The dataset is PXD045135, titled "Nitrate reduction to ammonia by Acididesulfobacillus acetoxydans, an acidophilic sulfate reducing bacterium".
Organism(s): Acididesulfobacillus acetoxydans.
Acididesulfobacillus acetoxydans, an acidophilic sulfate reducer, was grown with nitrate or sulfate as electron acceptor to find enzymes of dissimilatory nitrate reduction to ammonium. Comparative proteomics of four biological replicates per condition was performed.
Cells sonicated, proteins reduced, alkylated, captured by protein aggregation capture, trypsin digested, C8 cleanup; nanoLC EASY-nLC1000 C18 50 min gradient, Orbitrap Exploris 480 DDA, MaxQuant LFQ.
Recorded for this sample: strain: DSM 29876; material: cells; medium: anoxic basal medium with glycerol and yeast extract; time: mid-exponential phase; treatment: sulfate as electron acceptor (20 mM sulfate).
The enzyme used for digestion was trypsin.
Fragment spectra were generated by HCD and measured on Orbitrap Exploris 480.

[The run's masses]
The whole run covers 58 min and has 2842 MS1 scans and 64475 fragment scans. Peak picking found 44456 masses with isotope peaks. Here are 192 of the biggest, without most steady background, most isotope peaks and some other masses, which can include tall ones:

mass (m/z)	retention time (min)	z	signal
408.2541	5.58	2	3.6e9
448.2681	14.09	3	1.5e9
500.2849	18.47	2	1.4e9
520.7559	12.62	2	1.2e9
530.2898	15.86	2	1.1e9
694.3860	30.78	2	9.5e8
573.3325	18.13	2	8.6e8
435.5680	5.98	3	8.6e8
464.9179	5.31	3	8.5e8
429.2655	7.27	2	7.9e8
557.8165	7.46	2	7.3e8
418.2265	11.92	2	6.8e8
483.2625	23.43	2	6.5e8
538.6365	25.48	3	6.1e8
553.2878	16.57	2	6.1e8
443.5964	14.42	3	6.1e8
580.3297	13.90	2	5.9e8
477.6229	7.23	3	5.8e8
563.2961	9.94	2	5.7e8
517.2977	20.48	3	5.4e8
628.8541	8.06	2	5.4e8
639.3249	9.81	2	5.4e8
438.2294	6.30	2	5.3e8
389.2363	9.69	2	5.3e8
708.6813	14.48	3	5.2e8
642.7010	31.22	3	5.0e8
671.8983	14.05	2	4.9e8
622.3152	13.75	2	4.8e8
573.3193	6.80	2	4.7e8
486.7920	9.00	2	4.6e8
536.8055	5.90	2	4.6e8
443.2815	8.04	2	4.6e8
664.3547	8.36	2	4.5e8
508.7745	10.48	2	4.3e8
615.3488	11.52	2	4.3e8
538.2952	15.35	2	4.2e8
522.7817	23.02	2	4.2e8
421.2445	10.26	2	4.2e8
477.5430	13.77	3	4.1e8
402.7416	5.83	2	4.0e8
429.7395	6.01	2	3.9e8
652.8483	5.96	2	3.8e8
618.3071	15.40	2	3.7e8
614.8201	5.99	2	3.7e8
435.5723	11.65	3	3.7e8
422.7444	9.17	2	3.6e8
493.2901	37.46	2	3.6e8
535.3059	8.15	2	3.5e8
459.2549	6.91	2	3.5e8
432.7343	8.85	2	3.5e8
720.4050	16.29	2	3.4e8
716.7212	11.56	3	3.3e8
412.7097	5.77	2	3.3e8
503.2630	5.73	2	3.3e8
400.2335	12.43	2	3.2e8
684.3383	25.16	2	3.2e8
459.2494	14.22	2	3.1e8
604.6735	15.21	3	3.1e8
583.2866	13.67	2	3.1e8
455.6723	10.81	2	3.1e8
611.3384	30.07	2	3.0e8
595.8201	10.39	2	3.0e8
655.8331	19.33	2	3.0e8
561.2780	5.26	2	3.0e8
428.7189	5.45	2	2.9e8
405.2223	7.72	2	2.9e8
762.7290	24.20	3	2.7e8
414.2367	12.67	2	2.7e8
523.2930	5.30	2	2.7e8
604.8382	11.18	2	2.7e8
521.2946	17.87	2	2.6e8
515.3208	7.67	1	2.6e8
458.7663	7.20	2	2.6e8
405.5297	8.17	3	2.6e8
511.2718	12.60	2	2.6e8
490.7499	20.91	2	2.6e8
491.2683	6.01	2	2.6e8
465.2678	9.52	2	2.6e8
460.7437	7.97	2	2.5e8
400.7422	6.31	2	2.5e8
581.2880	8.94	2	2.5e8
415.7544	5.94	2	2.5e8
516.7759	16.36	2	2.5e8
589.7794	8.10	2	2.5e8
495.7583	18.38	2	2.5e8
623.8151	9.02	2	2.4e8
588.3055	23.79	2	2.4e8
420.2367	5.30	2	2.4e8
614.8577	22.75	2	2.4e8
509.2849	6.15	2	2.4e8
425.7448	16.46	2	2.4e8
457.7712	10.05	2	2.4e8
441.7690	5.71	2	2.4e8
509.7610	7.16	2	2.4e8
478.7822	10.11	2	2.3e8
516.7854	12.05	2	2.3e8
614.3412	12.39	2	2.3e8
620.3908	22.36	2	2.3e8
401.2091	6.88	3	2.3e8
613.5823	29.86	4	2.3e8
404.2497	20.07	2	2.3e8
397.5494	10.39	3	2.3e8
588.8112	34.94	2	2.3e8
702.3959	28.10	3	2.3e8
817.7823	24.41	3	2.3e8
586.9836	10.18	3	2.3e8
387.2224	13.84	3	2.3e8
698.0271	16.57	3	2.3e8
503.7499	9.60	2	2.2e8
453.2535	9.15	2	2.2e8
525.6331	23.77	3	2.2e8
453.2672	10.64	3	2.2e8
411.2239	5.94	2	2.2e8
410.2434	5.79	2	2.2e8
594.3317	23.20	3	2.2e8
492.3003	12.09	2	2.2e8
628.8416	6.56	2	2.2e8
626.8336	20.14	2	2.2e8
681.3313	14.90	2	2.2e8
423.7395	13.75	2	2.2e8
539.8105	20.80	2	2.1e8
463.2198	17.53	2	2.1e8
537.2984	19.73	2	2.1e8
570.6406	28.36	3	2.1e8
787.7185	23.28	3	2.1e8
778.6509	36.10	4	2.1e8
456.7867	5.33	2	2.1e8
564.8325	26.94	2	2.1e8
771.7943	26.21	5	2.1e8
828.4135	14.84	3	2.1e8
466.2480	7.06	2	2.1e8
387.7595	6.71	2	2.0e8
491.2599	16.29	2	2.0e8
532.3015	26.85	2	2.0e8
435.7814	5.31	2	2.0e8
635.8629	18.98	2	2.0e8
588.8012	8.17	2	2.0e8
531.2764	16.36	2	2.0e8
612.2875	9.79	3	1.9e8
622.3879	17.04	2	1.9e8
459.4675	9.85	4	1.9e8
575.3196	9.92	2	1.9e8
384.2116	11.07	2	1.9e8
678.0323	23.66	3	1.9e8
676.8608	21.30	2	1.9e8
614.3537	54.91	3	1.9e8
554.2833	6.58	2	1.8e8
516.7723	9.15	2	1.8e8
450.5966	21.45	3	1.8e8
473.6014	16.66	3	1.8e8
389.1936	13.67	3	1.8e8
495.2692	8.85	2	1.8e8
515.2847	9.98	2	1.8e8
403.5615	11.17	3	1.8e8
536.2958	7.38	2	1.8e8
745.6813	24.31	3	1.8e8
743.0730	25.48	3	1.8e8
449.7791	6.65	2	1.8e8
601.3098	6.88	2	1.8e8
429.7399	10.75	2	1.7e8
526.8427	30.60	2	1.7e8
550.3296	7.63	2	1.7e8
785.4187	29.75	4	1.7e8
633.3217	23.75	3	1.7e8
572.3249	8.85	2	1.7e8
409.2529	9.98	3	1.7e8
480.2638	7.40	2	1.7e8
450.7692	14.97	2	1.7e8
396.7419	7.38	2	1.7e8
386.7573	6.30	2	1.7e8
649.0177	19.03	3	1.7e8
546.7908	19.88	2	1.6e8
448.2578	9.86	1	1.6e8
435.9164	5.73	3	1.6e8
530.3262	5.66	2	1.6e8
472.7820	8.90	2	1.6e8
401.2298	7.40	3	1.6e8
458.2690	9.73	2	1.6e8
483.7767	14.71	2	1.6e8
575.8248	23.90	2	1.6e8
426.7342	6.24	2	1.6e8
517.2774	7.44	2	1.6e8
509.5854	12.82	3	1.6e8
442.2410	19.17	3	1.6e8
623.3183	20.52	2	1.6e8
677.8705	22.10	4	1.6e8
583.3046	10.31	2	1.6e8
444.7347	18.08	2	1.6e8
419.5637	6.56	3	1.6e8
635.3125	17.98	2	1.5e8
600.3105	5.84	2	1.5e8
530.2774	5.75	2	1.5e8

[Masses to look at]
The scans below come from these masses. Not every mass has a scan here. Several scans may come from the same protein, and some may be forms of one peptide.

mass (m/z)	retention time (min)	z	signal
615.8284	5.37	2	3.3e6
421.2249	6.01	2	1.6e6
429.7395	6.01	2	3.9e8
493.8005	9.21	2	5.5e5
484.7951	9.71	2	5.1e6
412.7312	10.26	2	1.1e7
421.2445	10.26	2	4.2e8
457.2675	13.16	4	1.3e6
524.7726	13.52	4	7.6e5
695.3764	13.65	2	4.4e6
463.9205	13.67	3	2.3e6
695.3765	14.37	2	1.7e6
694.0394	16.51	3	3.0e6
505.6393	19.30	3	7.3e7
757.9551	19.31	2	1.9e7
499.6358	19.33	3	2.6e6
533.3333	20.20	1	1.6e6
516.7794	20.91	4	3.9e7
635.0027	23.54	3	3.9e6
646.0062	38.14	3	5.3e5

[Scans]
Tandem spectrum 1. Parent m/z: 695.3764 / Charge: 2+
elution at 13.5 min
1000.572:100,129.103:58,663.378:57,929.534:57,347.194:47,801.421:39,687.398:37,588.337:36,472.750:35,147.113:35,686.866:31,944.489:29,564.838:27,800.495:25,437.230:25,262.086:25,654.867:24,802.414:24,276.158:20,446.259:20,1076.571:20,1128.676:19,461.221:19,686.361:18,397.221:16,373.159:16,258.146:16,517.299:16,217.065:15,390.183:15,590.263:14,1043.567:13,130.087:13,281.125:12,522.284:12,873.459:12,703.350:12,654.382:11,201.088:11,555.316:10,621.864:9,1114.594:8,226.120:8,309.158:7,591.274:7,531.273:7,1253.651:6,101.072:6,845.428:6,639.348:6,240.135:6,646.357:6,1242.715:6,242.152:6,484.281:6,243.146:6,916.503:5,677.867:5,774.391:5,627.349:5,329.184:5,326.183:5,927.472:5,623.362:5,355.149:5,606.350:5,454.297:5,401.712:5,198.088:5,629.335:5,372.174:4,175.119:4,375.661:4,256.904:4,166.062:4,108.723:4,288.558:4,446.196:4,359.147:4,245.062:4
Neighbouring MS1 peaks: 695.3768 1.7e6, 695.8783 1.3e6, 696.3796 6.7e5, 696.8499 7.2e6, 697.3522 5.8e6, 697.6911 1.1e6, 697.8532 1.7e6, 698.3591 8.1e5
Likeliest peptide: M[Oxidation]NKAELVAAVAEK
Certainty: firm
Alternatives: none
Source protein: Bacterial DNA-binding protein (DEACI_0534, A0A8S0X396)
Assigned peaks: 129.103 (y1-H2O) | 130.087 (y1-NH3) | 147.113 (y1) | 198.088 (b2-CH4SO) | 201.088 (internal AE) | 242.152 (internal VAA) | 243.146 (internal NK) | 245.062 (b2-NH3) | 258.146 (y2-H2O) | 262.086 (b2) | 276.158 (y2) | 326.183 (b3-CH4SO) | 329.184 (y3-H2O) | 347.194 (y3) | 372.174 (b3-H2O) | 373.159 (b3-NH3) | 390.183 (b3) | 397.221 (b4-CH4SO) | 401.712 (b7²⁺) | 437.230 (b8²⁺) | 446.259 (y4) | 461.221 (b4) | 472.750 (b9²⁺) | 517.299 (y5) | 522.284 (b10²⁺) | 564.838 (y11²⁺) | 588.337 (y6) | 590.263 (b5) | 621.864 (y12²⁺) | 639.348 (b6-CH4SO) | 663.378 (precursor-CH4SO²⁺) | 686.361 (precursor-H2O²⁺) | 686.866 (precursor-NH3²⁺) | 687.398 (y7) | 703.350 (b6) | 800.495 (y8) | 802.414 (b7) | 873.459 (b8) | 927.472 (b9-NH3) | 929.534 (y9) | 944.489 (b9) | 1000.572 (y10) | 1043.567 (b10) | 1114.594 (b11) | 1128.676 (y11) | 1242.715 (y12)

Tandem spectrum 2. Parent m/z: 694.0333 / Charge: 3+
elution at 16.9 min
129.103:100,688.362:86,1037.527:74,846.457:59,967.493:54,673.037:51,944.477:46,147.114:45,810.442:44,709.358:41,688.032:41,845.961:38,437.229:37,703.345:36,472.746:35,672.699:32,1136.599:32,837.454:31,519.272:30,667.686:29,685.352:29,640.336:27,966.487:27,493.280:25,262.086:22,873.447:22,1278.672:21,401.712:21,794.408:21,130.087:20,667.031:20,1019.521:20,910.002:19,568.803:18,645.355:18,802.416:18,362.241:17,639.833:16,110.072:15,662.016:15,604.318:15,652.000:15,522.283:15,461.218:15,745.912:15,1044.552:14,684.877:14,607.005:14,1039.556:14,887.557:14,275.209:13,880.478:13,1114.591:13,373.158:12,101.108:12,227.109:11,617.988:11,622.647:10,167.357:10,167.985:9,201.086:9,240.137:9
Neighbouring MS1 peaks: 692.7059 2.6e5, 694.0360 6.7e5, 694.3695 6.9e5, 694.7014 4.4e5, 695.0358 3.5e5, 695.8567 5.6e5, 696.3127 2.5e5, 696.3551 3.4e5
Compared with scan 1, this peptide measures about 690.34 Da heavier. The peaks in common include scan 1's b7²⁺, b8, b8²⁺, b9, b9²⁺, b10²⁺, b11 and y1. Shifted by that mass, divided by the ion's charge: that scan's y2 to 966.487 (y8 here), y3 to 1037.527 (y9 here), y4 to 1136.599 (y10 here), y6 to 1278.672 (y12 here), y11²⁺ to 910.002 (y17²⁺ here).
Likeliest peptide: M[Oxidation]NKAELVAAVAEKTDMSKK
Certainty: firm
Alternatives: none
Source protein: Bacterial DNA-binding protein (DEACI_0534, A0A8S0X396)
Assigned peaks: 101.108 (imm K) | 129.103 (y1-H2O) | 130.087 (y1-NH3) | 147.114 (y1) | 201.086 (internal AE) | 262.086 (b2) | 275.209 (y2) | 362.241 (y3) | 373.158 (b3-NH3) | 401.712 (b7²⁺) | 437.229 (b8²⁺) | 461.218 (b4) | 472.746 (b9²⁺) | 493.280 (y4) | 519.272 (y9²⁺) | 522.283 (b10²⁺) | 568.803 (y10²⁺) | 604.318 (y11²⁺) | 607.005 (y17³⁺) | 639.833 (y12²⁺) | 672.699 (precursor-CH4SO³⁺) | 673.037 (precursor-CH4SO³⁺ isotope) | 688.032 (precursor-H2O³⁺) | 688.362 (precursor-NH3³⁺) | 703.345 (b6) | 709.358 (y6) | 745.912 (y14²⁺) | 794.408 (b15²⁺) | 802.416 (b7) | 810.442 (y15²⁺) | 837.454 (y7) | 845.961 (y16²⁺) | 846.457 (y16²⁺ isotope) | 873.447 (b8) | 910.002 (y17²⁺) | 944.477 (b9) | 966.487 (y8) | 967.493 (b18²⁺) | 1019.521 (y9-H2O) | 1037.527 (y9) | 1114.591 (b11) | 1136.599 (y10) | 1278.672 (y12)

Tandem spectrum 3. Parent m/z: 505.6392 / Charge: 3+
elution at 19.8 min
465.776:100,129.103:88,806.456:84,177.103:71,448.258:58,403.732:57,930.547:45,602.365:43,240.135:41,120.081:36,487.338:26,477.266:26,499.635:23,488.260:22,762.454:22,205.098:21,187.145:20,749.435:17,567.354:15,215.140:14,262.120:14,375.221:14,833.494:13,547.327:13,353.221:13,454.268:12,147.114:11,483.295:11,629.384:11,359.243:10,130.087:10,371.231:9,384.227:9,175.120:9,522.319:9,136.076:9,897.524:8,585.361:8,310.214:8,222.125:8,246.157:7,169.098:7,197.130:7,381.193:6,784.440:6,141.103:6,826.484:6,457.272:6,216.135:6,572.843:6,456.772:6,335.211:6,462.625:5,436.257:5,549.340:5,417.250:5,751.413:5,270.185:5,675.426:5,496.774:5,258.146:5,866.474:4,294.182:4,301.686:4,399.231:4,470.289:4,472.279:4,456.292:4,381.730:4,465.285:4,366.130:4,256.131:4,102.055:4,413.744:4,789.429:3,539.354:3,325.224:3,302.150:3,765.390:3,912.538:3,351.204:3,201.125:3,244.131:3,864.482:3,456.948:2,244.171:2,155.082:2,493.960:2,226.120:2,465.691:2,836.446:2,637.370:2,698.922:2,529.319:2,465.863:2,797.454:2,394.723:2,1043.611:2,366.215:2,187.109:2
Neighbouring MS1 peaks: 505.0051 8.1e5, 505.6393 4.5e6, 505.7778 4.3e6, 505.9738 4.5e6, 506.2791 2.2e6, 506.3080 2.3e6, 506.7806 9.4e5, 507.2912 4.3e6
Likeliest peptide: EKITIPASKVPGFK
Certainty: firm
Alternatives: none
Source protein: Bacterial DNA-binding protein (DEACI_0534, A0A8S0X396)
Assigned peaks: 102.055 (a1) | 120.081 (imm F) | 129.103 (y1-H2O) | 130.087 (y1-NH3) | 141.103 (internal PA-CO) | 147.114 (y1) | 155.082 (internal PG) | 169.098 (internal PA) | 187.145 (internal IT-CO) | 197.130 (internal VP) | 215.140 (internal IT) | 216.135 (internal SK) | 240.135 (b2-H2O) | 256.131 (internal PAS) | 258.146 (b2) | 294.182 (y2) | 302.150 (internal PGF) | 325.224 (internal KVP) | 351.204 (y3) | 353.221 (b3-H2O) | 371.231 (b3) | 381.730 (y7²⁺) | 384.227 (internal PASK) | 417.250 (y8²⁺) | 448.258 (y4) | 454.268 (b4-H2O) | 456.772 (y9-H2O²⁺) | 457.272 (y9-H2O²⁺ isotope) | 462.625 (y13³⁺) | 465.776 (y9²⁺) | 472.279 (b4) | 483.295 (internal PASKV) | 499.635 (precursor-H2O³⁺) | 522.319 (y10²⁺) | 547.327 (y5) | 567.354 (b5-H2O) | 572.843 (y11²⁺) | 585.361 (b5) | 602.365 (b12-H2O²⁺) | 629.384 (y12²⁺) | 675.426 (y6) | 762.454 (y7) | 833.494 (y8) | 912.538 (y9-H2O) | 930.547 (y9)
Looks chimeric with: GFGFDKIAR/2 at m/z 505.78, with 175.120 (y1) | 205.098 (b2) | 246.157 (y2) | 262.120 (b3) | 359.243 (y3) | 487.338 (y4) | 749.435 (y6) | 806.456 (y7)

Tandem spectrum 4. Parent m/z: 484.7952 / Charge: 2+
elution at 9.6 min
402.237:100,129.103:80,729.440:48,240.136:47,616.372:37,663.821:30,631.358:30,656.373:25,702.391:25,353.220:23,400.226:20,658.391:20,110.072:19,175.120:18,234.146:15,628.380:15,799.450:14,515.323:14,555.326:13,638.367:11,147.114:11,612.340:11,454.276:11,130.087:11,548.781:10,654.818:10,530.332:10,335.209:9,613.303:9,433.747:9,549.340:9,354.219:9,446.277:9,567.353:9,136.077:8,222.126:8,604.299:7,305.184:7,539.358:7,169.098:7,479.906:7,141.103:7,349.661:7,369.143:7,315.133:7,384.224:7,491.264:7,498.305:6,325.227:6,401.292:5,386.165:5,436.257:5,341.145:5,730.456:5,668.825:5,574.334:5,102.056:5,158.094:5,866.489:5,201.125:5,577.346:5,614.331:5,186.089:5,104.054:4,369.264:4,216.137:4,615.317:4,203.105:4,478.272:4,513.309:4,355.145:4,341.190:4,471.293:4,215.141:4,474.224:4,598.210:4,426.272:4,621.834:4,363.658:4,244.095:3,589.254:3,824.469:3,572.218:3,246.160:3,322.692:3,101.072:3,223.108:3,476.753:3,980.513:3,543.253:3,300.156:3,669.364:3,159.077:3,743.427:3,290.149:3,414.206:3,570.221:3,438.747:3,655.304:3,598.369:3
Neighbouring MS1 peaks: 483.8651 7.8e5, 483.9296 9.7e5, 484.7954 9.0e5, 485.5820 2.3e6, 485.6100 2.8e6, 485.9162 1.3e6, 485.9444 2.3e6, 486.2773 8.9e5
Likeliest peptide: [Glu->pyro-Glu]-EKITIPASK
Certainty: fair
Alternatives: none
Source protein: Bacterial DNA-binding protein (DEACI_0534, A0A8S0X396), if the peptide is right
Assigned peaks: 102.056 (imm E) | 129.103 (y1-H2O) | 130.087 (y1-NH3) | 147.114 (y1) | 216.137 (y2-H2O) | 222.126 (b2-H2O) | 223.108 (b2-NH3) | 234.146 (y2) | 240.136 (b2) | 305.184 (y3) | 325.227 (a3) | 335.209 (b3-H2O) | 353.220 (b3) | 384.224 (y4-H2O) | 402.237 (y4) | 436.257 (b4-H2O) | 515.323 (y5) | 539.358 (a5) | 549.340 (b5-H2O) | 567.353 (b5) | 616.372 (y6)

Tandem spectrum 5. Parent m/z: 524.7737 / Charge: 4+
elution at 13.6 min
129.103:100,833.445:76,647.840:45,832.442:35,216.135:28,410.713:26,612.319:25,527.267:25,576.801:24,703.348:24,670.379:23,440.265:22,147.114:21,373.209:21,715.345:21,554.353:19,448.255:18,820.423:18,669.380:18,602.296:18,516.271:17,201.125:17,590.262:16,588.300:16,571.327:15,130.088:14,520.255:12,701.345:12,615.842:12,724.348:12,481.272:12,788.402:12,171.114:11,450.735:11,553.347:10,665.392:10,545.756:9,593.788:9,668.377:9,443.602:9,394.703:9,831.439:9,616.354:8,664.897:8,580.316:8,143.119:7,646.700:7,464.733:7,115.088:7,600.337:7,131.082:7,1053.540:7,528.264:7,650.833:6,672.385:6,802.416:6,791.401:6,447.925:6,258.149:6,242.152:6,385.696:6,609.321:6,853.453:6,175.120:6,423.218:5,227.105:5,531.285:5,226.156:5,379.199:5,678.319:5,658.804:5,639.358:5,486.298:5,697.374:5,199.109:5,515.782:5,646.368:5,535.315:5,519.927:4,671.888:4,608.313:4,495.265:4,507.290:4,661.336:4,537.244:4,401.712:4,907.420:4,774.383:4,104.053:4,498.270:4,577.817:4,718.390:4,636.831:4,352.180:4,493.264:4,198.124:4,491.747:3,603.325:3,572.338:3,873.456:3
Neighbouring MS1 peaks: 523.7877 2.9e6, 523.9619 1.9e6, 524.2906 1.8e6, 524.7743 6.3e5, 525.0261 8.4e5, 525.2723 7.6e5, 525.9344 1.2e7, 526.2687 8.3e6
Compared with scan 2, this peptide measures about 15.99 Da heavier. The peaks in common include that scan's b6, b7, b7²⁺, b8 and y1. Shifted by that mass, divided by the ion's charge: scan 2's y7 to 853.453, y9²⁺ to 527.267, y10²⁺ to 576.801, y11²⁺ to 612.319, y12²⁺ to 647.840.
Likeliest peptide: M[Oxidation]NKAELVAAVAEKTDM[Oxidation]SKK
Certainty: firm
Alternatives: none
Source protein: Bacterial DNA-binding protein (DEACI_0534, A0A8S0X396)
Assigned peaks: 104.053 (imm M) | 129.103 (y1-H2O) | 130.088 (y1-NH3) | 147.114 (y1) | 242.152 (internal VAA) | 352.180 (b6²⁺) | 401.712 (b7²⁺) | 491.747 (y8²⁺) | 495.265 (y9-CH4SO²⁺) | 527.267 (y9²⁺) | 576.801 (y10²⁺) | 590.262 (b5) | 603.325 (y11-H2O²⁺) | 612.319 (y11²⁺) | 615.842 (y12-CH4SO²⁺) | 647.840 (y12²⁺) | 697.374 (y13²⁺) | 703.348 (b6) | 802.416 (b7) | 853.453 (y7) | 873.456 (b8) | 1053.540 (y9)

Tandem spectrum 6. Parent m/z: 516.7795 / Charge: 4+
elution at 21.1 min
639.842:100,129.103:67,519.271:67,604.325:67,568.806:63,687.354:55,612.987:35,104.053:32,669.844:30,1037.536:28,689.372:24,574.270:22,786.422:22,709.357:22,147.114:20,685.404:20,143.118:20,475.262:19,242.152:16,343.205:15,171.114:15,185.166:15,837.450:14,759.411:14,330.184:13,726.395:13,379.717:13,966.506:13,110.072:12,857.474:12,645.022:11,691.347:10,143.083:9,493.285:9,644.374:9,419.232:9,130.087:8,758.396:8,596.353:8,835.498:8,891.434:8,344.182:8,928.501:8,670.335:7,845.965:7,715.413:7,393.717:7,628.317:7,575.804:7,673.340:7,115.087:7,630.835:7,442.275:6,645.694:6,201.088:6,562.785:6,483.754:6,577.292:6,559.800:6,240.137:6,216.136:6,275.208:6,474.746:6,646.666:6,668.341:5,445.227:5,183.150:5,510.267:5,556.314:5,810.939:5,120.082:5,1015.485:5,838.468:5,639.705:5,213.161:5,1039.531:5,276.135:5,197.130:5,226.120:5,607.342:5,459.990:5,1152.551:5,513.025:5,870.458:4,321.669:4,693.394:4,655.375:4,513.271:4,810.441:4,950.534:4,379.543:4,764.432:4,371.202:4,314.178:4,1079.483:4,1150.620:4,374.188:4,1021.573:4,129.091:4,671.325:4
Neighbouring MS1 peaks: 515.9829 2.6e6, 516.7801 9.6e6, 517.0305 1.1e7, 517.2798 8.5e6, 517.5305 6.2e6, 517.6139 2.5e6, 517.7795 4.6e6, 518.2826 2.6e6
Relative to scan 2, this peptide measures about 15.99 Da lighter. Recurring here: scan 2's y8, y9, y9²⁺, y10²⁺, y11²⁺, y12²⁺, y15²⁺ and y16²⁺. Moved by the same mass, divided by the ion's charge: that scan's b4 to 445.227, b6 to 687.354, b7 to 786.422, b7²⁺ to 393.717, b9 to 928.501.
Likeliest peptide: MNKAELVAAVAEKTDMSKK
Certainty: firm
Alternatives: none
Source protein: Bacterial DNA-binding protein (DEACI_0534, A0A8S0X396)
Assigned peaks: 104.053 (imm M) | 115.087 (internal AA-CO) | 129.103 (y1-H2O) | 130.087 (y1-NH3) | 143.083 (internal AA) | 143.118 (internal VA-CO) | 147.114 (y1) | 171.114 (internal VA) | 185.166 (internal LV-CO) | 201.088 (internal AE) | 213.161 (internal LV) | 216.136 (internal SK) | 242.152 (internal VAA) | 275.208 (y2) | 344.182 (b6²⁺) | 374.188 (b3) | 379.543 (y10³⁺) | 393.717 (b7²⁺) | 419.232 (y7²⁺) | 445.227 (b4) | 474.746 (y8-H2O²⁺) | 483.754 (y8²⁺) | 493.285 (y4) | 510.267 (y9-H2O²⁺) | 519.271 (y9²⁺) | 559.800 (y10-H2O²⁺) | 568.806 (y10²⁺) | 574.270 (b5) | 604.325 (y11²⁺) | 630.835 (y12-H2O²⁺) | 639.842 (y12²⁺) | 645.022 (y18³⁺) | 670.335 (b6-NH3) | 687.354 (b6) | 689.372 (y13²⁺) | 691.347 (y6-H2O) | 709.357 (y6) | 786.422 (b7) | 810.441 (y15²⁺) | 810.939 (y15²⁺ isotope) | 837.450 (y7) | 845.965 (y16²⁺) | 928.501 (b9) | 966.506 (y8) | 1037.536 (y9)
Looks chimeric with: KIPGEPAAAAQELVR/3 at m/z 517.30, with 644.374 (y5) | 693.394 (b7) | 715.413 (y6) | 764.432 (b8)

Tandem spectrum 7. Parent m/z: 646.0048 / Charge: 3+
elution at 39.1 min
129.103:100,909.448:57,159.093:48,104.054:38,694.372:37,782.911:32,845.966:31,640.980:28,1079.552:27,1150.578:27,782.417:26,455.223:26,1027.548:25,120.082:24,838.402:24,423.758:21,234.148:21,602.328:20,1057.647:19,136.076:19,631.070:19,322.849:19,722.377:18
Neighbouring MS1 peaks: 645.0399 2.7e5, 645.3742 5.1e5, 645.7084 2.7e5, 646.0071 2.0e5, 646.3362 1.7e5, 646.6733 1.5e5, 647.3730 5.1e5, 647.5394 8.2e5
Relative to scan 6, this peptide measures about 128.10 Da lighter. Moved by the same mass, divided by the ion's charge: scan 6's y8 to 838.402 (y7 here), y9 to 909.448 (y8 here), y9²⁺ to 455.223 (y8²⁺ here), y18³⁺ to 602.328 (y17³⁺ here).
Likeliest peptide: MNKAELVAAVAEKTDMSK
Certainty: good
Alternatives: none
Source protein: Bacterial DNA-binding protein (DEACI_0534, A0A8S0X396)
Assigned peaks: 104.054 (imm M) | 129.103 (y1-H2O) | 234.148 (y2) | 455.223 (y8²⁺) | 602.328 (y17³⁺) | 838.402 (y7) | 845.966 (y16²⁺) | 909.448 (y8) | 1027.548 (b10) | 1079.552 (y10) | 1150.578 (y11)

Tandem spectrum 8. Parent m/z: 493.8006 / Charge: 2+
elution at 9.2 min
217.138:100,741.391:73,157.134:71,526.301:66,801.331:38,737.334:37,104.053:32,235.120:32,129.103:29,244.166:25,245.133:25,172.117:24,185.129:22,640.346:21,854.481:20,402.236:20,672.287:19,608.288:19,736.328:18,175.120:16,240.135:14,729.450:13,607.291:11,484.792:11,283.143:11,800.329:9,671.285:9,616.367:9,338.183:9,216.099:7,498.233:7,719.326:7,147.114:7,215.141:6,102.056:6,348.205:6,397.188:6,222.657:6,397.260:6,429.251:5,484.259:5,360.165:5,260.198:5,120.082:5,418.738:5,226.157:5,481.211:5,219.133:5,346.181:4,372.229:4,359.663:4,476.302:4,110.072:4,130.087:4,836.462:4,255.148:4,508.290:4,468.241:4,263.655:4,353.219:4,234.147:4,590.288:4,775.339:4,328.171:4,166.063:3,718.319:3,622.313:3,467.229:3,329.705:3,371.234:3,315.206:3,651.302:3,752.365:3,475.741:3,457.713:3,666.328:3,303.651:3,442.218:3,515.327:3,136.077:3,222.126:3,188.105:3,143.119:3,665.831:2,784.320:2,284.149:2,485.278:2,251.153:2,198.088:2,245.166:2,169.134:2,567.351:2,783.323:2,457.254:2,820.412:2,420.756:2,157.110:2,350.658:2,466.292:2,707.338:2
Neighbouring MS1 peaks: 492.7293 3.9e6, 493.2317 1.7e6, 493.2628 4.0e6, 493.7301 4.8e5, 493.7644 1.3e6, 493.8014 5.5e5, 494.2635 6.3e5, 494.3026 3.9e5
Against scan 3, this peptide measures about 528.31 Da lighter. The peaks in common include that scan's b3 and y1. Moved by the same mass: that scan's y7 to 234.147 (y2 here), y9 to 402.236 (y4 here).
Likeliest peptide: EKITIPASK
Certainty: good
Alternatives: none
Source protein: Bacterial DNA-binding protein (DEACI_0534, A0A8S0X396)
Assigned peaks: 102.056 (a1) | 129.103 (y1-H2O) | 130.087 (y1-NH3) | 147.114 (y1) | 234.147 (y2) | 240.135 (b2-H2O) | 353.219 (b3-H2O) | 371.234 (b3) | 402.236 (y4) | 420.756 (y8-NH3²⁺) | 484.792 (precursor-H2O²⁺) | 485.278 (precursor-NH3²⁺) | 515.327 (y5) | 567.351 (b5-H2O) | 616.367 (y6) | 729.450 (y7)
Looks chimeric with: MLTNPGGAPK/2 at m/z 493.26, with 244.166 (y2) | 245.133 (b2) | 315.206 (y3) | 346.181 (b3) | 372.229 (y4) | 429.251 (y5) | 526.301 (y6) | 640.346 (y7) | 741.391 (y8) | 854.481 (y9)

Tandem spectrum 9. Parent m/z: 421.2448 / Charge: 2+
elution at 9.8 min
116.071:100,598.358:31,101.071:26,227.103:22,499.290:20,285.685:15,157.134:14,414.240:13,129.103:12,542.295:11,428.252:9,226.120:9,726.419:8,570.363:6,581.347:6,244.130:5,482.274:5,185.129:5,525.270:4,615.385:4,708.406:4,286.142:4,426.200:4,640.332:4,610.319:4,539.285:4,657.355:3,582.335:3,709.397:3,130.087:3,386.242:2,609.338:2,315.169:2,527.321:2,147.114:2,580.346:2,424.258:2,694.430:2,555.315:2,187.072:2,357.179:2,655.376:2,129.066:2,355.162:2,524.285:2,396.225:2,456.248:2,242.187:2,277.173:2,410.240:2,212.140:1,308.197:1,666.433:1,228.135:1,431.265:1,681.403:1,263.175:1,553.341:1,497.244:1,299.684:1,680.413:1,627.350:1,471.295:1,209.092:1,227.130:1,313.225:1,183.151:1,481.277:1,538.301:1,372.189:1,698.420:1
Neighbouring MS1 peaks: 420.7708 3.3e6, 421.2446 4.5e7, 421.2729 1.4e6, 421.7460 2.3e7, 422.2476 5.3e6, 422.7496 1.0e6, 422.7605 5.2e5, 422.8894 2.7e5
Likeliest peptide: ALKDAVQP
Certainty: firm
Alternatives: none
Source protein: Bacterial DNA-binding protein (DEACI_0534, A0A8S0X396)
Assigned peaks: 101.071 (imm Q) | 116.071 (y1) | 157.134 (a2) | 185.129 (b2) | 187.072 (internal DA) | 226.120 (y2-H2O) | 227.103 (y2-NH3) | 228.135 (internal VQ) | 242.187 (internal LK) | 244.130 (y2) | 286.142 (internal DAV) | 299.684 (b6²⁺) | 313.225 (b3) | 315.169 (internal KDA) | 396.225 (y4-H2O) | 410.240 (b4-H2O) | 414.240 (y4) | 428.252 (b4) | 471.295 (a5) | 481.277 (b5-H2O) | 499.290 (b5) | 570.363 (a6) | 580.346 (b6-H2O) | 598.358 (b6) | 640.332 (y6-NH3) | 657.355 (y6) | 698.420 (a7) | 708.406 (b7-H2O) | 709.397 (b7-NH3) | 726.419 (b7)

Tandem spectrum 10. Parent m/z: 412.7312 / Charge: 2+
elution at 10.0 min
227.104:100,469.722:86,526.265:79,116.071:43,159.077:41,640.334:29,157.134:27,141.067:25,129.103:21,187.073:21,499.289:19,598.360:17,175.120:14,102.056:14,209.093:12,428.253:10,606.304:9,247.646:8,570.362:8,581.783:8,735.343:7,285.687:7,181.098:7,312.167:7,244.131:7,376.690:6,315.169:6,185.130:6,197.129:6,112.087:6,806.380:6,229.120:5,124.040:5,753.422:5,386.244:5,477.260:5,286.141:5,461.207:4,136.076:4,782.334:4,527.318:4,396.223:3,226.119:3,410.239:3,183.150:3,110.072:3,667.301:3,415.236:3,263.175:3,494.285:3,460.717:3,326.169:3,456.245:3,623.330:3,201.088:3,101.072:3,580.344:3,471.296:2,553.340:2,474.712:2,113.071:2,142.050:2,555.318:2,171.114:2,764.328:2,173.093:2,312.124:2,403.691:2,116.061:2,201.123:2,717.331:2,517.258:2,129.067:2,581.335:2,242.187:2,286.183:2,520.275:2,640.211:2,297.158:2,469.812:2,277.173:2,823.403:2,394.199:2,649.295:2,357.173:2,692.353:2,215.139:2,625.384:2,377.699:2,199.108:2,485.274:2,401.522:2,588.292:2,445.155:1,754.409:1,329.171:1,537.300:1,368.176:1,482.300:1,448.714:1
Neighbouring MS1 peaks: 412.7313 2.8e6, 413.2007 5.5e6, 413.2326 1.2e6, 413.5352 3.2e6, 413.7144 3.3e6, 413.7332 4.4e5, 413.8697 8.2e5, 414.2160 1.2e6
Compared with scan 9, this peptide measures about 17.03 Da lighter. Recurring here: that scan's b2, b4, b5, b6 and y1. Shifted by that mass: that scan's y2 to 227.104, y6 to 640.334.
Likeliest peptide: ALKDAVQ[Ammonia-loss]P
Certainty: fair
Alternatives: none
Source protein: Bacterial DNA-binding protein (DEACI_0534, A0A8S0X396), if the peptide is right
Assigned peaks: 116.071 (y1) | 157.134 (a2) | 185.130 (b2) | 209.093 (y2-H2O) | 227.104 (y2) | 286.141 (internal DAV) | 315.169 (internal KDA) | 410.239 (b4-H2O) | 428.253 (b4) | 471.296 (a5) | 499.289 (b5) | 570.362 (a6) | 580.344 (b6-H2O) | 581.335 (b6-NH3) | 598.360 (b6) | 640.334 (y6) | 753.422 (y7)

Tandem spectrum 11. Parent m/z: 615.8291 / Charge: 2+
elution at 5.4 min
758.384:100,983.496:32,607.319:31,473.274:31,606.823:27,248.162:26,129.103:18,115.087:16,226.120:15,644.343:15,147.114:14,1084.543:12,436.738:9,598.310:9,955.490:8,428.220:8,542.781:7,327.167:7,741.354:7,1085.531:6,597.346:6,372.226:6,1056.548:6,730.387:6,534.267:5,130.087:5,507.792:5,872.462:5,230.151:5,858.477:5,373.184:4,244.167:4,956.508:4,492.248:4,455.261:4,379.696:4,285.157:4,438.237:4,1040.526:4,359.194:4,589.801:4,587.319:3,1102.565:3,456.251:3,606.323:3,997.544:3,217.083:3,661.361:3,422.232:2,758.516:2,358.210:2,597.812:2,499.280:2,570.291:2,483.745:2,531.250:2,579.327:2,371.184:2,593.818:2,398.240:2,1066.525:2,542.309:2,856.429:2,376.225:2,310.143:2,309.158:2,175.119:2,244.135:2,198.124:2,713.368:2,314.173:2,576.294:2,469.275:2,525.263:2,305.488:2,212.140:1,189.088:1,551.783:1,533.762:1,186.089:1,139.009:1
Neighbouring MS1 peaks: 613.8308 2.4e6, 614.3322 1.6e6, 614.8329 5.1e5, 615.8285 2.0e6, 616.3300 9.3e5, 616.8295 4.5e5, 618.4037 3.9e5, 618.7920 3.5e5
Likeliest peptide: SERTGLNPQTK
Certainty: firm
Alternatives: none
Source protein: Bacterial DNA-binding protein (DEACI_0534, A0A8S0X396)
Assigned peaks: 129.103 (y1-H2O) | 130.087 (y1-NH3) | 147.114 (y1) | 189.088 (a2) | 198.124 (internal PQ-CO) | 217.083 (b2) | 226.120 (internal PQ) | 230.151 (y2-H2O) | 248.162 (y2) | 285.157 (y5-H2O²⁺) | 309.158 (internal PQT-H2O) | 327.167 (internal PQT) | 358.210 (y3-H2O) | 359.194 (y3-NH3) | 371.184 (b7-NH3²⁺) | 373.184 (b3) | 376.225 (y3) | 379.696 (b7²⁺) | 428.220 (b8²⁺) | 455.261 (y4-H2O) | 456.251 (y4-NH3) | 473.274 (y4) | 492.248 (b9²⁺) | 499.280 (y9-NH3²⁺) | 507.792 (y9²⁺) | 531.250 (b5) | 534.267 (b10-NH3²⁺) | 542.781 (b10²⁺) | 570.291 (y5-NH3) | 587.319 (y5) | 606.823 (precursor-H2O²⁺) | 607.319 (precursor-NH3²⁺) | 644.343 (b6) | 730.387 (a7) | 741.354 (b7-NH3) | 758.384 (b7) | 858.477 (y8) | 983.496 (b9) | 997.544 (y9-NH3) | 1056.548 (a10) | 1066.525 (b10-H2O) | 1084.543 (b10)

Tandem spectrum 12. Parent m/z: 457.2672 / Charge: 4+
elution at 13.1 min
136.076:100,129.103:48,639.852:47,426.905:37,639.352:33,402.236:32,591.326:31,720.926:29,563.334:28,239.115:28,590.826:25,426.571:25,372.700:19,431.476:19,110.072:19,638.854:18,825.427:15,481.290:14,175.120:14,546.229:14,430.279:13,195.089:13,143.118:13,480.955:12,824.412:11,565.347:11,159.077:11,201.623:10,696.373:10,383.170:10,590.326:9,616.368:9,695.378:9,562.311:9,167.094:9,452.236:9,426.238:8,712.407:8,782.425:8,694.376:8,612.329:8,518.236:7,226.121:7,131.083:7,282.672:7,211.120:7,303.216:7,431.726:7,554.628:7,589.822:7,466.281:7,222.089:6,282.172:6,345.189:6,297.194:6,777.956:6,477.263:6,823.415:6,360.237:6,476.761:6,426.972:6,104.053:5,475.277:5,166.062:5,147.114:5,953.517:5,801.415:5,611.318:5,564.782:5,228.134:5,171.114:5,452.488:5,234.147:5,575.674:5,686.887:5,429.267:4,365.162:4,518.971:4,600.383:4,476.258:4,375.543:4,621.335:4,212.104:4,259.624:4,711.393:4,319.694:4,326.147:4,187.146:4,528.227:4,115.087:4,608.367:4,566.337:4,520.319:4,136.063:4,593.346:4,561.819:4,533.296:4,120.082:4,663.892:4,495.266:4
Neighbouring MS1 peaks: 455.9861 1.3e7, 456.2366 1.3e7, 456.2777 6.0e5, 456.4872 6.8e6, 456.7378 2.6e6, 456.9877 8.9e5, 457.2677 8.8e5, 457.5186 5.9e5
Compared with scan 8, the neutral mass is about 839.45 Da heavier. Shared peaks include that scan's y1, y2, y4 and y6.
Likeliest peptide: TGLNPQTKEKITIPASK
Certainty: firm
Alternatives: none
Source protein: Bacterial DNA-binding protein (DEACI_0534, A0A8S0X396)
Assigned peaks: 129.103 (y1-H2O) | 131.083 (a2) | 147.114 (y1) | 159.077 (b2) | 201.623 (y4²⁺) | 234.147 (y2) | 402.236 (y4) | 476.258 (b9-H2O²⁺) | 480.955 (y13³⁺) | 481.290 (y13³⁺ isotope) | 518.971 (y14³⁺) | 575.674 (y16³⁺) | 608.367 (y11²⁺) | 611.318 (b6) | 616.368 (y6) | 663.892 (y12-NH3²⁺) | 712.407 (y13-NH3²⁺) | 720.926 (y13²⁺) | 777.956 (y14²⁺)
Looks chimeric with: THSGYPGGLKEMPYKR/4 at m/z 455.98, with 175.120 (y1) | 239.115 (b2) | 303.216 (y2) | 326.147 (b3) | 383.170 (b4) | 466.281 (y3) | 563.334 (y4) | 694.376 (y5) | 823.415 (y6)

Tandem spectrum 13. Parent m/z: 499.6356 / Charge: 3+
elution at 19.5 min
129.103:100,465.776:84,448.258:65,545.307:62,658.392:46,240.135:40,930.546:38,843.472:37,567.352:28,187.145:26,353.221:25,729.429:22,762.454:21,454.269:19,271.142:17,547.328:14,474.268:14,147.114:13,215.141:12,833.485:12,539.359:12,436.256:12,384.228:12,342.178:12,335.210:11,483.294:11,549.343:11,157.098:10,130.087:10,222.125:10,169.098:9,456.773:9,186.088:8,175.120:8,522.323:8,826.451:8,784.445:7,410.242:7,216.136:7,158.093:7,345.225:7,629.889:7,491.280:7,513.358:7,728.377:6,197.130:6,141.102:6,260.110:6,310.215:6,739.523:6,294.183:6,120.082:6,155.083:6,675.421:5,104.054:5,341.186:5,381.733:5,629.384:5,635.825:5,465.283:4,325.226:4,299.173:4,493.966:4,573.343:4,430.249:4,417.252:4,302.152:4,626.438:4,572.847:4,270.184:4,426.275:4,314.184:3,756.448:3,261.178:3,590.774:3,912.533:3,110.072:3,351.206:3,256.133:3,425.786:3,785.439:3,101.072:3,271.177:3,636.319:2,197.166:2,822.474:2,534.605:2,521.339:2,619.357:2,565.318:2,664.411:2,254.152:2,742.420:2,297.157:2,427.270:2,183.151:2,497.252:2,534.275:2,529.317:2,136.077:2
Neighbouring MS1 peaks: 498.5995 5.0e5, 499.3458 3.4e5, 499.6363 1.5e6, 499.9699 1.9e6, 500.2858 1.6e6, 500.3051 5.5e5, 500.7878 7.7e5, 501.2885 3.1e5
Relative to scan 3, this peptide measures about 18.01 Da lighter. Recurring here: scan 3's y7²⁺, y8, y8²⁺, y9, y9²⁺, y10²⁺, y11²⁺ and y12²⁺. Moved by the same mass: scan 3's b2 to 240.135, b3 to 353.221, b4 to 454.269, b5 to 567.352.
Likeliest peptide: [Glu->pyro-Glu]-EKITIPASKVPGFK
Certainty: fair
Alternatives: none
Source protein: Bacterial DNA-binding protein (DEACI_0534, A0A8S0X396), if the peptide is right
Assigned peaks: 120.082 (imm F) | 129.103 (y1-H2O) | 130.087 (y1-NH3) | 141.102 (internal PA-CO) | 147.114 (y1) | 155.083 (internal PG) | 169.098 (internal PA) | 187.145 (internal IT-CO) | 197.130 (internal VP) | 215.141 (internal IT) | 216.136 (internal SK) | 222.125 (b2-H2O) | 240.135 (b2) | 254.152 (internal VPG) | 256.133 (internal PAS) | 294.183 (y2) | 302.152 (internal PGF) | 325.226 (a3) | 335.210 (b3-H2O) | 351.206 (y3) | 353.221 (b3) | 381.733 (y7²⁺) | 384.228 (internal PASK) | 417.252 (y8²⁺) | 426.275 (a4) | 430.249 (y4-H2O) | 436.256 (b4-H2O) | 448.258 (y4) | 454.269 (b4) | 456.773 (y9-H2O²⁺) | 465.776 (y9²⁺) | 483.294 (internal PASKV) | 493.966 (precursor-NH3³⁺) | 522.323 (y10²⁺) | 539.359 (a5) | 547.328 (y5) | 549.343 (b5-H2O) | 567.352 (b5) | 572.847 (y11²⁺) | 629.384 (y12²⁺) | 629.889 (y12²⁺ isotope) | 658.392 (y6-NH3) | 664.411 (b6) | 675.421 (y6) | 762.454 (y7) | 822.474 (b8) | 833.485 (y8) | 912.533 (y9-H2O) | 930.546 (y9)

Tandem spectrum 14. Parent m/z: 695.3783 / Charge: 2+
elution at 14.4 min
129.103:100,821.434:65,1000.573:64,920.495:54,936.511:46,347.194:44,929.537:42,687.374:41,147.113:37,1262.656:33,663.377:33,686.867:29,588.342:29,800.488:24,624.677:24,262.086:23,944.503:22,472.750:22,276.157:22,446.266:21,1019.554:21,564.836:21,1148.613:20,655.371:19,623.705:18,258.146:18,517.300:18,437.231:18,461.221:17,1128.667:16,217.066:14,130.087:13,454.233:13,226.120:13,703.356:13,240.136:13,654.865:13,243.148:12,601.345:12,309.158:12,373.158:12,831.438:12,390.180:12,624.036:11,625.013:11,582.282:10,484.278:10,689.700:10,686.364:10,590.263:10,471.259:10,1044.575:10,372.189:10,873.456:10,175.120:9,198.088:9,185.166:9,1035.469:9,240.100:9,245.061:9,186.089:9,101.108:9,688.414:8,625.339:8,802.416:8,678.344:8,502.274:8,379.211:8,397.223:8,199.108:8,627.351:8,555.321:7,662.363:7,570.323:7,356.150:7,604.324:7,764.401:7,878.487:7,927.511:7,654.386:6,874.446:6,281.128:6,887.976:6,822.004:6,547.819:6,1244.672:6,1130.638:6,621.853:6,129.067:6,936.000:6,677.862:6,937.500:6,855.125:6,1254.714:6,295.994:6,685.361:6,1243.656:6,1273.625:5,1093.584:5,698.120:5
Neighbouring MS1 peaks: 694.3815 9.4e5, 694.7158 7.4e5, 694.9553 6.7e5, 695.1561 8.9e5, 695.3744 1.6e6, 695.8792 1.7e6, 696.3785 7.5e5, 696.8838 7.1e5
Same precursor as scan 1. The peaks in common include that scan's y5, y6, y8, y9, y10, y11, y11²⁺ and y12²⁺.
Likeliest peptide: M[Oxidation]NKAELVAAVAEK
Certainty: firm
Alternatives: none
Source protein: Bacterial DNA-binding protein (DEACI_0534, A0A8S0X396)
Assigned peaks: 101.108 (imm K) | 129.103 (y1-H2O) | 130.087 (y1-NH3) | 147.113 (y1) | 198.088 (b2-CH4SO) | 245.061 (b2-NH3) | 258.146 (y2-H2O) | 262.086 (b2) | 276.157 (y2) | 347.194 (y3) | 373.158 (b3-NH3) | 390.180 (b3) | 397.223 (b4-CH4SO) | 437.231 (b8²⁺) | 446.266 (y4) | 461.221 (b4) | 472.750 (b9²⁺) | 517.300 (y5) | 564.836 (y11²⁺) | 570.323 (y6-H2O) | 588.342 (y6) | 590.263 (b5) | 621.853 (y12²⁺) | 663.377 (precursor-CH4SO²⁺) | 686.364 (precursor-H2O²⁺) | 686.867 (precursor-NH3²⁺) | 687.374 (precursor-NH3²⁺ isotope) | 703.356 (b6) | 800.488 (y8) | 802.416 (b7) | 873.456 (b8) | 929.537 (y9) | 944.503 (b9) | 1000.573 (y10) | 1128.667 (y11) | 1243.656 (b12)
Looks chimeric with: KNEVVGYVAQAGR/2 at m/z 695.88, with 175.120 (y1) | 243.148 (b2) | 372.189 (b3) | 471.259 (b4) | 502.274 (y5) | 601.345 (y6) | 627.351 (b6) | 821.434 (y8) | 920.495 (y9) | 1148.613 (y11) | 1262.656 (y12)

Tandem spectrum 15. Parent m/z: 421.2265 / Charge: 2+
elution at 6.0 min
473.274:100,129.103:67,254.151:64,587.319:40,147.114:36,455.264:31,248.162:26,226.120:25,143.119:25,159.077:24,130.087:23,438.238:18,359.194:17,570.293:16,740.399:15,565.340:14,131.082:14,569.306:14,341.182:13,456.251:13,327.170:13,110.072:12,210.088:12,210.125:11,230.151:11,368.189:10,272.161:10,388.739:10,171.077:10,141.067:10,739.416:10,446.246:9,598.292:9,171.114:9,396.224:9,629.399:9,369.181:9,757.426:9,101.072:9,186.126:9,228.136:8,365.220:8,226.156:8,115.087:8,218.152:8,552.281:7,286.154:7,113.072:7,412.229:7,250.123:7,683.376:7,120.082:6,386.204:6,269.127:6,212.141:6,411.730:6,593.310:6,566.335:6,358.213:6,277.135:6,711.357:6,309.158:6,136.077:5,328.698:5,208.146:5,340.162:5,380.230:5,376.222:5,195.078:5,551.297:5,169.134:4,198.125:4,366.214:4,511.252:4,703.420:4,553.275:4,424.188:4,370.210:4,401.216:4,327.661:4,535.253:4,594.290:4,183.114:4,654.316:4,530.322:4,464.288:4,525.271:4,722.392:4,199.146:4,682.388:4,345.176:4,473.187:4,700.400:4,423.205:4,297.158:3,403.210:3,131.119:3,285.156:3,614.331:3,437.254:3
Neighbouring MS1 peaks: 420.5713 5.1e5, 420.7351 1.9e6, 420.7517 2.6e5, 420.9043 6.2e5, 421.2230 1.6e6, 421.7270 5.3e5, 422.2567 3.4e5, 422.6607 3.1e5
Likeliest peptide: no reliable match

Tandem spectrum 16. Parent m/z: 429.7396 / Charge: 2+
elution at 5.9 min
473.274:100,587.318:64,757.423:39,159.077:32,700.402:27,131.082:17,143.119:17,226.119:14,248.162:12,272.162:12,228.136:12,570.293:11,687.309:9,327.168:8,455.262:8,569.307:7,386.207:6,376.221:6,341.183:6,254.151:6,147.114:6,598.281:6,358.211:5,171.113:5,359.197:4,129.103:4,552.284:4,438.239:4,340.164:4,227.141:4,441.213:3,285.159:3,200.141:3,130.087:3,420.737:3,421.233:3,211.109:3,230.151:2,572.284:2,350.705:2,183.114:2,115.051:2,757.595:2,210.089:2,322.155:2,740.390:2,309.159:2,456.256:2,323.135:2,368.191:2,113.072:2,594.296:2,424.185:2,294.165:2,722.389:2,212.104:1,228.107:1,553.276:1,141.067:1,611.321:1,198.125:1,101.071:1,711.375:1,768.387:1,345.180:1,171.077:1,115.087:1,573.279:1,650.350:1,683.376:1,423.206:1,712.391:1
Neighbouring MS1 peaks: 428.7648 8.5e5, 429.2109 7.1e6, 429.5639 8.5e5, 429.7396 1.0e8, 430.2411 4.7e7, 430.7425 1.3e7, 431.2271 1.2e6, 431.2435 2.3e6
Against scan 11, the neutral mass is about 372.18 Da lighter. Shared peaks include that scan's y1, y2, y3, y4 and y5. Shifted by that mass: that scan's b5 to 159.077 (b2 here), b6 to 272.162 (b3 here), b7 to 386.207 (b4 here), b9 to 611.321 (b6 here).
Likeliest peptide: TGLNPQTK
Certainty: firm
Alternatives: none
Source protein: Bacterial DNA-binding protein (DEACI_0534, A0A8S0X396)
Assigned peaks: 101.071 (imm Q) | 129.103 (y1-H2O) | 130.087 (y1-NH3) | 131.082 (a2) | 141.067 (b2-H2O) | 143.119 (internal GL-CO) | 147.114 (y1) | 159.077 (b2) | 171.113 (internal GL) | 198.125 (internal PQ-CO) | 212.104 (internal NP) | 226.119 (internal PQ) | 228.136 (y4-H2O²⁺) | 230.151 (y2-H2O) | 248.162 (y2) | 254.151 (b3-H2O) | 272.162 (b3) | 285.159 (y5-H2O²⁺) | 294.165 (y5²⁺) | 309.159 (internal PQT-H2O) | 327.168 (internal PQT) | 340.164 (internal NPQ) | 350.705 (y6²⁺) | 358.211 (y3-H2O) | 359.197 (y3-NH3) | 368.191 (b4-H2O) | 376.221 (y3) | 386.207 (b4) | 420.737 (precursor-H2O²⁺) | 441.213 (internal NPQT) | 455.262 (y4-H2O) | 473.274 (y4) | 569.307 (y5-H2O) | 570.293 (y5-NH3) | 587.318 (y5) | 594.296 (b6-NH3) | 611.321 (b6) | 683.376 (y6-NH3) | 700.402 (y6) | 757.423 (y7)

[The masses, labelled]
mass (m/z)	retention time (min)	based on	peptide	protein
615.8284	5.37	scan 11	SERTGLNPQTK	Bacterial DNA-binding protein (A0A8S0X396)
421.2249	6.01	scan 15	unassigned	-
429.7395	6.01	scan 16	TGLNPQTK	Bacterial DNA-binding protein (A0A8S0X396)
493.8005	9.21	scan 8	EKITIPASK	Bacterial DNA-binding protein (A0A8S0X396)
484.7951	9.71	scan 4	[Glu->pyro-Glu]-EKITIPASK (uncertain)	Bacterial DNA-binding protein (A0A8S0X396), if the peptide is right
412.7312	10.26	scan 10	ALKDAVQ[Ammonia-loss]P (uncertain)	Bacterial DNA-binding protein (A0A8S0X396), if the peptide is right
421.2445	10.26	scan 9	ALKDAVQP	Bacterial DNA-binding protein (A0A8S0X396)
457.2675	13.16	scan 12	TGLNPQTKEKITIPASK	Bacterial DNA-binding protein (A0A8S0X396)
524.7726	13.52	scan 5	M[Oxidation]NKAELVAAVAEKTDM[Oxidation]SKK	Bacterial DNA-binding protein (A0A8S0X396)
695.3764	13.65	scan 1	M[Oxidation]NKAELVAAVAEK	Bacterial DNA-binding protein (A0A8S0X396)
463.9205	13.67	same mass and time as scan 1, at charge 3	M[Oxidation]NKAELVAAVAEK	Bacterial DNA-binding protein (A0A8S0X396)
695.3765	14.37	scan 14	M[Oxidation]NKAELVAAVAEK	Bacterial DNA-binding protein (A0A8S0X396)
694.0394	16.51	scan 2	M[Oxidation]NKAELVAAVAEKTDMSKK	Bacterial DNA-binding protein (A0A8S0X396)
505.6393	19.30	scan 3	EKITIPASKVPGFK	Bacterial DNA-binding protein (A0A8S0X396)
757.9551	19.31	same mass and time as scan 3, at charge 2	EKITIPASKVPGFK	Bacterial DNA-binding protein (A0A8S0X396)
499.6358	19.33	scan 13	[Glu->pyro-Glu]-EKITIPASKVPGFK (uncertain)	Bacterial DNA-binding protein (A0A8S0X396), if the peptide is right
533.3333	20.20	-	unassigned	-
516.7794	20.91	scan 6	MNKAELVAAVAEKTDMSKK	Bacterial DNA-binding protein (A0A8S0X396)
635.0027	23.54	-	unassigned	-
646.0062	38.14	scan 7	MNKAELVAAVAEKTDMSK	Bacterial DNA-binding protein (A0A8S0X396)

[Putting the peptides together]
- Scans 1, 2, 3, 5, 6, 7, 8, 9, 11, 12, 14 and 16: 9 peptides of Bacterial DNA-binding protein (DEACI_0534, A0A8S0X396). These scans cover residues 1-19, 56-80 and 84-91 of its 91 residues. Scans 4, 10 and 13 may belong here too.